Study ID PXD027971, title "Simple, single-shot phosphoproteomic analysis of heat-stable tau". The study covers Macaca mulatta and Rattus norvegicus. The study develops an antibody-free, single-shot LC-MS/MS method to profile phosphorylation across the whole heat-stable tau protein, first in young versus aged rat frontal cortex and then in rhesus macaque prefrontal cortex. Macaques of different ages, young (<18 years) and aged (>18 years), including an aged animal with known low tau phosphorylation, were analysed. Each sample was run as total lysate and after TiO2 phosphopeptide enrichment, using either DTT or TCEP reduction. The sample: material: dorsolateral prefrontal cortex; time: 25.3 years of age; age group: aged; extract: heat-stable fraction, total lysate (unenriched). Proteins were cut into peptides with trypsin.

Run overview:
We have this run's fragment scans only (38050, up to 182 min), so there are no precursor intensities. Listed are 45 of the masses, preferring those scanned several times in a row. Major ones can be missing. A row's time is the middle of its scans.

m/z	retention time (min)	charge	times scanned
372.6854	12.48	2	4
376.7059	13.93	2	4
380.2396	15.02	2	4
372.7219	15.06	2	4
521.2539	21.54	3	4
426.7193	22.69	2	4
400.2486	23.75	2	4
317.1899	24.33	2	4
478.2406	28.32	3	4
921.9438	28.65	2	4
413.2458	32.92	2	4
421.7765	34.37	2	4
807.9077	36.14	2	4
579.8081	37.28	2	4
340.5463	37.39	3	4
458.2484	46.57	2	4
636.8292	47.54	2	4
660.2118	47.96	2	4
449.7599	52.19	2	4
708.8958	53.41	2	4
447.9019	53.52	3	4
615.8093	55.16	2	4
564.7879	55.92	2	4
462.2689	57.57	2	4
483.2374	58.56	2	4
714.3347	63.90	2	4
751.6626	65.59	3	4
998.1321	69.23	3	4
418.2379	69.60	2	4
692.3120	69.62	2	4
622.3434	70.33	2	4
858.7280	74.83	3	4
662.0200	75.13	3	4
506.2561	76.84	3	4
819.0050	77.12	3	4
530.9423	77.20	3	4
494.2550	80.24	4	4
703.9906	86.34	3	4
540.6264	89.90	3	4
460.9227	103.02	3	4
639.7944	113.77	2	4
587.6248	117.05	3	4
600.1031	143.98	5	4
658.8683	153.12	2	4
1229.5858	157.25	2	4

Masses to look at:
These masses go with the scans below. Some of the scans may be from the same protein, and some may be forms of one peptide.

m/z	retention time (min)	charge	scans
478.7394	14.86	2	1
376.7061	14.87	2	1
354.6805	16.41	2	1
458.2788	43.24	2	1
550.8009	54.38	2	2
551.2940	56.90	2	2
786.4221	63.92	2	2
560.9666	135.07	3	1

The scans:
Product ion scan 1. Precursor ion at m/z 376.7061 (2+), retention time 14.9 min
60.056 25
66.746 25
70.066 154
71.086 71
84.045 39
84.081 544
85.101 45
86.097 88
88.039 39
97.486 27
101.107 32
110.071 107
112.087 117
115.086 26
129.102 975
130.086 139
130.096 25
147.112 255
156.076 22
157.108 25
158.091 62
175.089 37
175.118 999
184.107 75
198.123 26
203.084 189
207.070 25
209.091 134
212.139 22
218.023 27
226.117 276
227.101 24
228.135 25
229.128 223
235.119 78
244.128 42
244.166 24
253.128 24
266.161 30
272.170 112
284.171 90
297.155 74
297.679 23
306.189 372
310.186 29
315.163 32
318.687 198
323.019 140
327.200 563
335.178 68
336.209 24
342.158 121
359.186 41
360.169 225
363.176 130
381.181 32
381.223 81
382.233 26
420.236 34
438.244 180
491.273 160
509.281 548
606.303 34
Peak annotations: 70.07 (immonium P); 84.08 (immonium K-NH3); 88.04 (a1+); 101.11 (immonium K); 110.07 (immonium H); 129.10 (y1-H2O+); 130.09 (y1-NH3+); 147.11 (y1+); 226.12 (b2-H2O+); 227.10 (b2-NH3+); 244.13 (b2+); 266.16 (y2-H2O+); 284.17 (y2+); 297.16 (b3-H2O+); 315.16 (b3+); 363.18 (internal-AGPH); 381.22 (y3+); 420.24 (y4-H2O+); 438.24 (y4+); 509.28 (y5+)
Leading candidate: DKAGPHK
Assignment confidence: 99%
Next best: none close

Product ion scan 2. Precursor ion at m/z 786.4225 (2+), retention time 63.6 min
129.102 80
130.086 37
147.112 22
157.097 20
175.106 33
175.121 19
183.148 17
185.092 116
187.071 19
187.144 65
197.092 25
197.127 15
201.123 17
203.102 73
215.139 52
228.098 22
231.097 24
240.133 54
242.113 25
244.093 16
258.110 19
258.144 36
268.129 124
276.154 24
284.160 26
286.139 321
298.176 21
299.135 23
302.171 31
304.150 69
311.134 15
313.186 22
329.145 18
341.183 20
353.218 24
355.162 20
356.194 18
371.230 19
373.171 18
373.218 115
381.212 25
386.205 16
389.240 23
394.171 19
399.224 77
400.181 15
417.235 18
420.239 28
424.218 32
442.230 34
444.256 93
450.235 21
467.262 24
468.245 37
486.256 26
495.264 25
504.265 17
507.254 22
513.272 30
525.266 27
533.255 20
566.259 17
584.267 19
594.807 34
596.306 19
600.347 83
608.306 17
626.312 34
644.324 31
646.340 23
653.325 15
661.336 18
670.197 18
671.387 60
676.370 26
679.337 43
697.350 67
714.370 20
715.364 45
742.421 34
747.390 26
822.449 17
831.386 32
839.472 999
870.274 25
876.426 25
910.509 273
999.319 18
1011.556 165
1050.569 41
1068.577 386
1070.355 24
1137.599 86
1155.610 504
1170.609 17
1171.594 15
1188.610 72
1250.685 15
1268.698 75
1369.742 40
Peak annotations: 129.10 (internal-GV-CO); 157.10 (internal-GV); 175.11 (a2+); 175.12 (y1+); 185.09 (b2-H2O+); 187.14 (internal-TL-CO); 197.13 (internal-TL-H2O); 201.12 (internal-LS); 203.10 (b2+); 215.14 (internal-TL); 240.13 (internal-APA); 258.14 (internal-LSG); 276.15 (a3+); 284.16 (internal-TLS-H2O); 286.14 (b3-H2O+); 302.17 (internal-TLS); 304.15 (b3+); 341.18 (internal-TAPA); 356.19 (y3-NH3+); 373.22 (y3+); 389.24 (a4+); 399.22 (b4-H2O+); 417.24 (b4+); 420.24 (y9++); 444.26 (y4+); 467.26 (internal-PAAGVA); 486.26 (b5-H2O+); 504.27 (b5+); 600.35 (y6+); 644.32 (b7-H2O+); 671.39 (y7+); 676.37 (y15-H2O++); 715.36 (b8-H2O+); 742.42 (y8+); 822.45 (y9-NH3+); 839.47 (y9+); 910.51 (y10+); 1011.56 (y11+); 1050.57 (y12-H2O+); 1068.58 (y12+); 1137.60 (y13-H2O+); 1155.61 (y13+); 1250.69 (y14-H2O+); 1268.70 (y14+); 1369.74 (y15+)
Leading candidate: TTTLSGTAPAAGVAPTR
Assignment confidence: 99%
Next best: none close

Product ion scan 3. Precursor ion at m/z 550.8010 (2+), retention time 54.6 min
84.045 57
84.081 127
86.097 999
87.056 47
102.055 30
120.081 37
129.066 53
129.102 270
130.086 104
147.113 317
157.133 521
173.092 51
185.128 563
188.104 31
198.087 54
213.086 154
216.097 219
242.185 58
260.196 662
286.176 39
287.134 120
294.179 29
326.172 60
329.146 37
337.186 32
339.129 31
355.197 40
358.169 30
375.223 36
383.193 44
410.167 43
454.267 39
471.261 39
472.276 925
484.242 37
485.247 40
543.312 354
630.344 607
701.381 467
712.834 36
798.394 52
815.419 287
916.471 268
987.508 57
Peak annotations: 84.08 (immonium K-NH3); 86.10 (immonium L/I); 87.06 (immonium N); 129.10 (y1-H2O+); 130.09 (y1-NH3+); 147.11 (y1+); 157.13 (a2+); 173.09 (internal-AT); 185.13 (b2+); 188.10 (internal-TN-CO); 198.09 (internal-TN-H2O); 213.09 (internal-PD); 216.10 (internal-TN); 242.19 (y2-H2O+); 260.20 (y2+); 286.18 (b3+); 287.13 (internal-ATN); 326.17 (internal-PDL); 358.17 (internal-ATNA); 375.22 (y3+); 383.19 (b4-NH3+); 454.27 (y4-H2O+); 472.28 (y4+); 543.31 (y5+); 630.34 (y6+); 701.38 (y7+); 798.39 (y8-NH3+); 815.42 (y8+); 916.47 (y9+); 987.51 (y10+)
Leading candidate: LATNASAPDLK
Assignment confidence: 99%
Next best: none close

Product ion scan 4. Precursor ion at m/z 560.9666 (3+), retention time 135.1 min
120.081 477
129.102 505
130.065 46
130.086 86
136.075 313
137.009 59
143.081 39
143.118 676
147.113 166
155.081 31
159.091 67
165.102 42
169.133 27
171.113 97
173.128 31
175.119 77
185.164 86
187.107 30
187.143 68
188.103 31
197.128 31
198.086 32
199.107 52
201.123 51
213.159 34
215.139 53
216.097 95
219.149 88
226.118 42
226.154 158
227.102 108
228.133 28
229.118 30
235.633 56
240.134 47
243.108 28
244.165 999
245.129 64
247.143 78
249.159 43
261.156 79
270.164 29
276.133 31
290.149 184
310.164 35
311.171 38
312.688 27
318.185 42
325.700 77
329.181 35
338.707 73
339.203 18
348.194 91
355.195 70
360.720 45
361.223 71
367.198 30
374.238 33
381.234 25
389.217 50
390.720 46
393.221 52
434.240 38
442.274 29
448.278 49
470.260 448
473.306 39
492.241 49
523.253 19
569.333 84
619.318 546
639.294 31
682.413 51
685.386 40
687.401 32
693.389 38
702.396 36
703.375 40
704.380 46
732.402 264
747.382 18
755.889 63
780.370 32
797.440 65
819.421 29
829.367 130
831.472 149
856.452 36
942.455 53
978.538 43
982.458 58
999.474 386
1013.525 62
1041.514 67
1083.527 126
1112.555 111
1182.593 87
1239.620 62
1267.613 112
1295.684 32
Peak annotations: 129.10 (y1-H2O+); 130.09 (y1-NH3+); 136.08 (immonium Y); 143.12 (a2+); 147.11 (y1+); 169.13 (internal-VP-CO); 171.11 (b2+); 173.13 (internal-VT-CO); 185.16 (internal-LV-CO); 187.11 (y3++); 187.14 (internal-TL-CO); 188.10 (internal-NT-CO); 197.13 (internal-VP); 198.09 (internal-NT-H2O); 199.11 (internal-PE-CO); 201.12 (internal-VT); 213.16 (internal-LV); 215.14 (internal-TL); 216.10 (internal-NT); 226.15 (y2-H2O+); 227.10 (internal-PE); 228.13 (internal-IN); 235.63 (y4++); 244.17 (y2+); 311.17 (internal-INT-H2O); 329.18 (internal-INT); 355.20 (y3-H2O+); 470.26 (y4+); 569.33 (y5+); 682.41 (y6+); 747.38 (y13-NH3++); 755.89 (y13++); 819.42 (y7+); 999.47 (b9+); 1083.53 (y9+); 1112.56 (b10+); 1182.59 (y10+); 1295.68 (y11+)
Leading candidate: GINTLVTYDLVPEPK, carrying a sodium ion in place of a proton (+21.982 Da) at an undetermined site
Assignment confidence: 90%
Next best: none close

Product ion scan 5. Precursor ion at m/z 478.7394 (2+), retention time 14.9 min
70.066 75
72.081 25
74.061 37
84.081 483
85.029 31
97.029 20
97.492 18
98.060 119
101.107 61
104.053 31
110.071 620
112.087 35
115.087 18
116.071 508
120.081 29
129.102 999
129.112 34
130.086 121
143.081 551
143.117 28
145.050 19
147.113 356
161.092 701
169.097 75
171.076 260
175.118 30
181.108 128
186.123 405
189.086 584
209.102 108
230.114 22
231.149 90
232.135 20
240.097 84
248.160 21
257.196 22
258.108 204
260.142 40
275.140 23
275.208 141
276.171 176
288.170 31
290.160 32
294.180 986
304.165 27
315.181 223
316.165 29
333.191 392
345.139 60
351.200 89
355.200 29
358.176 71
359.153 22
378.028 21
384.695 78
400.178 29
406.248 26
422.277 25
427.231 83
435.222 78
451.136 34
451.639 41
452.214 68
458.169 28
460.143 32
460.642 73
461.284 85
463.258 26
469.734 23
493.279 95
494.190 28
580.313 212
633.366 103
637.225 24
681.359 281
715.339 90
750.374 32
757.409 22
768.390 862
Peak annotations: 74.06 (immonium T); 84.08 (immonium K-NH3); 101.11 (immonium K); 104.05 (immonium M); 129.10 (y1-H2O+); 130.09 (y1-NH3+); 147.11 (y1+); 161.09 (a2+); 171.08 (b2-H2O+); 189.09 (b2+); 257.20 (y2-H2O+); 258.11 (b3-H2O+); 275.21 (y2+); 359.15 (b4-H2O+); 384.70 (y7++); 406.25 (y3+); 435.22 (y8++); 469.73 (prec-H2O++); 493.28 (y4+); 580.31 (y5+); 681.36 (y6+); 750.37 (y7-H2O+); 768.39 (y7+)
Leading candidate: STSTSSMKK
Assignment confidence: 99%
Next best: none close

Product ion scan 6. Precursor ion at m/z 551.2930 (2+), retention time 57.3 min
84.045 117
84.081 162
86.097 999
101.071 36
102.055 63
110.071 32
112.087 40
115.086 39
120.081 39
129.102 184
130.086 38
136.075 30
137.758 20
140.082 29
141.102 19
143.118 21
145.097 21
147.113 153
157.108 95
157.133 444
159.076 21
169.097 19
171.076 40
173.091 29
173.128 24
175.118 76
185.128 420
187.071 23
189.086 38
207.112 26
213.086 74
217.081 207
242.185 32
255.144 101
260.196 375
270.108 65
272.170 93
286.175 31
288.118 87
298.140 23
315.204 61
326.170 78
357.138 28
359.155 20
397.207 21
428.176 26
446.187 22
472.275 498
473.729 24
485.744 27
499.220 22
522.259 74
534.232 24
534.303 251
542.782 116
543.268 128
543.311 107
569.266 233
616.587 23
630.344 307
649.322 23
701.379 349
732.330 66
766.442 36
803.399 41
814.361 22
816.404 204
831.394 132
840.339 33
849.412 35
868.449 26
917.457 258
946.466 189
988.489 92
Against scan 3, the neutral mass is about 0.98 Da heavier. The peaks in common include scan 3's b2+, b3+, y1+, y2+, y4+, y5+, y6+ and y7+. Moved by the same mass: that scan's y8+ to 816.40, y9+ to 917.46, y10+ to 988.49.
Peak annotations: 84.08 (immonium K-NH3); 86.10 (immonium L/I); 129.10 (y1-H2O+); 130.09 (y1-NH3+); 141.10 (internal-AP-CO); 145.10 (internal-AT-CO); 147.11 (y1+); 157.13 (a2+); 159.08 (internal-AS); 169.10 (internal-AP); 173.09 (internal-AT); 185.13 (b2+); 187.07 (internal-N(deam)A); 189.09 (internal-TN(deam)-CO); 213.09 (internal-PD); 217.08 (internal-TN(deam)); 242.19 (y2-H2O+); 260.20 (y2+); 270.11 (internal-ATN(deam)-H2O); 286.18 (b3+); 288.12 (internal-ATN(deam)); 326.17 (internal-PDL); 359.16 (internal-ATN(deam)A); 397.21 (internal-APDL); 472.28 (y4+); 485.74 (y10-H2O++); 542.78 (prec-NH3++); 543.31 (y5+); 630.34 (y6+); 701.38 (y7+); 816.40 (y8+); 917.46 (y9+); 988.49 (y10+)
Leading candidate: LATN(deam)ASAPDLK
Assignment confidence: 99%
Next best: none close

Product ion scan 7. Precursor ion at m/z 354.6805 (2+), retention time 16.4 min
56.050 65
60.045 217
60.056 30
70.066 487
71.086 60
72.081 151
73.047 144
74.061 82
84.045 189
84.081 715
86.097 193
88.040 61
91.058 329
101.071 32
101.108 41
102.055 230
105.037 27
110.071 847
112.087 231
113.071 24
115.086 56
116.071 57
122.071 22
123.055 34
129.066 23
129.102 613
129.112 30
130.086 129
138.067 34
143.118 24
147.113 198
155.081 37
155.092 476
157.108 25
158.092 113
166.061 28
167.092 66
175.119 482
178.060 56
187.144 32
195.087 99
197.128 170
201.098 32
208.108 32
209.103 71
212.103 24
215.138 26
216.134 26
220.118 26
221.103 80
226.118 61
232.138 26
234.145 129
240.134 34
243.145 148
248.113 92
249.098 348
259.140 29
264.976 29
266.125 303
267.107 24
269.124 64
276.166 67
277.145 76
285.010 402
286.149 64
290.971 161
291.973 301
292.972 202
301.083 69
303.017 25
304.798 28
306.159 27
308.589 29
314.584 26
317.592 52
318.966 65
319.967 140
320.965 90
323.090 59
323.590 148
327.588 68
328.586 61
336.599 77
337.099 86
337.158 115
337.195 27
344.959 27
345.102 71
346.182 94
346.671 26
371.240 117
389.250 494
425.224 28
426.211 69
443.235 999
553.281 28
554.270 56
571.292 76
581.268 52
Peak annotations: 70.07 (immonium P); 84.05 (immonium Q-NH3); 101.07 (immonium Q); 110.07 (immonium H); 112.09 (immonium R-NH3); 129.11 (immonium R); 157.11 (y1-H2O+); 158.09 (y1-NH3+); 175.12 (y1+); 212.10 (internal-PGG); 232.14 (y2+); 248.11 (b2-H2O+); 249.10 (b2-NH3+); 266.13 (b2+); 269.12 (internal-PGGG); 286.15 (y6++); 346.18 (y4+); 426.21 (y5-NH3+); 443.24 (y5+); 554.27 (y6-NH3+); 571.29 (y6+)
Leading candidate: HQPGGGR
Assignment confidence: 95%
Next best: none close

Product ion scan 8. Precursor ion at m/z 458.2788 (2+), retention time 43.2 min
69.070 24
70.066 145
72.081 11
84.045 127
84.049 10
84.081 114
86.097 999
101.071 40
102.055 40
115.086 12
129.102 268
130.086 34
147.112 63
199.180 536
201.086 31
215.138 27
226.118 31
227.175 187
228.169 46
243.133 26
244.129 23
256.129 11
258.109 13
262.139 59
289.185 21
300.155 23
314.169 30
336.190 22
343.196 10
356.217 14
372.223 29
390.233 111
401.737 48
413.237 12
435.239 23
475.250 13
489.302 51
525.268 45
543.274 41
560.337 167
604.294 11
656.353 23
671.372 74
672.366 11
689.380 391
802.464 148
Peak annotations: 72.08 (immonium V); 84.05 (immonium E-H2O); 84.08 (immonium K-NH3); 86.10 (immonium L/I); 102.06 (immonium E); 129.10 (y1-H2O+); 130.09 (y1-NH3+); 147.11 (y1+); 199.18 (a2+); 201.09 (internal-EA); 215.14 (internal-LE-CO); 227.18 (b2+); 228.17 (internal-VK); 243.13 (internal-LE); 244.13 (y2-H2O+); 262.14 (y2+); 300.16 (internal-EAV); 314.17 (internal-LEA); 336.19 (y6-H2O++); 343.20 (internal-VKD); 356.22 (b3+); 372.22 (y3-H2O+); 390.23 (y3+); 401.74 (y7++); 413.24 (internal-LEAV); 489.30 (y4+); 560.34 (y5+); 671.37 (y6-H2O+); 689.38 (y6+); 802.46 (y7+)
Leading candidate: ILEAVKDK
Assignment confidence: 99%
Next best: none close

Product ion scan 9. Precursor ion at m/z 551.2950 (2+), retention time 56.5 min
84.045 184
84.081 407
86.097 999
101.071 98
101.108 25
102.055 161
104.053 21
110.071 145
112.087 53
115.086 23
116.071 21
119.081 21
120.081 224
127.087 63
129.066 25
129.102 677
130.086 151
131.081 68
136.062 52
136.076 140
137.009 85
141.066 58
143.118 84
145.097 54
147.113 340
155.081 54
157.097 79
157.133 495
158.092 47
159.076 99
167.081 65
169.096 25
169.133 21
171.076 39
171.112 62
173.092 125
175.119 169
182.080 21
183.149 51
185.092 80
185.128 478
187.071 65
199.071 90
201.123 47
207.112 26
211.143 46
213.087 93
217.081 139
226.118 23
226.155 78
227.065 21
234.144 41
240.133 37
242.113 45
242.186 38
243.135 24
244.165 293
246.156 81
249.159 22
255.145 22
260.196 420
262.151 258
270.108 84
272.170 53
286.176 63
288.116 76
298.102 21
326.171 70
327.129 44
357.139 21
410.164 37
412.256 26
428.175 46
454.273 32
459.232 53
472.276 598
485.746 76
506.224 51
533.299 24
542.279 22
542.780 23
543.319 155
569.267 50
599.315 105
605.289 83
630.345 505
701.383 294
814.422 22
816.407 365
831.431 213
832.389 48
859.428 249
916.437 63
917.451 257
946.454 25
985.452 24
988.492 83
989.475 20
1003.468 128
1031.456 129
Same precursor as scan 6. Recurring here: scan 6's y2+, y4+, y5+, y6+, y7+, y8+, y9+ and y10+.
Peak annotations: 84.08 (immonium K-NH3); 86.10 (immonium L/I); 101.11 (immonium K); 129.10 (y1-H2O+); 130.09 (y1-NH3+); 131.08 (internal-AS-CO); 141.07 (internal-AS-H2O); 145.10 (internal-AT-CO); 147.11 (y1+); 155.08 (internal-AT-H2O); 157.13 (a2+); 159.08 (internal-AS); 169.10 (internal-AP); 173.09 (internal-AT); 185.09 (internal-PD-CO); 185.13 (b2+); 187.07 (internal-N(deam)A); 199.07 (internal-TN(deam)-H2O); 213.09 (internal-PD); 217.08 (internal-TN(deam)); 242.19 (y2-H2O+); 260.20 (y2+); 270.11 (internal-ATN(deam)-H2O); 286.18 (b3+); 288.12 (internal-ATN(deam)); 326.17 (internal-PDL); 459.23 (y9++); 472.28 (y4+); 485.75 (y10-H2O++); 542.78 (prec-NH3++); 543.32 (y5+); 630.35 (y6+); 701.38 (y7+); 816.41 (y8+); 917.45 (y9+); 988.49 (y10+)
Leading candidate: LATN(deam)ASAPDLK
Assignment confidence: 99%
Next best: none close

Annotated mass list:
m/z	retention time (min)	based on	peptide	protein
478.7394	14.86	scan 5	STSTSSMKK	MAP4
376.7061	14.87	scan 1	DKAGPHK	COX5A
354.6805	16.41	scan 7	HQPGGGR	MAP4
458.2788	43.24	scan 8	ILEAVKDK	COX5A
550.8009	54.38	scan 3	LATNASAPDLK	MAP4
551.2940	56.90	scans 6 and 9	LATN(deam)ASAPDLK	MAP4
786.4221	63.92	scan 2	TTTLSGTAPAAGVAPTR	MAP4
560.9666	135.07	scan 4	GINTLVTYDLVPEPK plus a sodium ion in place of a proton (+21.982 Da), site not determined	COX5A

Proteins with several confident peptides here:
- Scans 1, 4 and 8: 3 peptides of Cytochrome c oxidase subunit 5A, mitochondrial (COX5A, Q53CF8). These scans cover residues 73-87 and 108-120 of its 150 residues.
- Scans 2, 3, 5, 6, 7 and 9: 4 peptides of Microtubule-associated protein (MAP4, F7BEU8). These scans cover residues 1991-2016, 2051-2061 and 2075-2081 of its 2279 residues.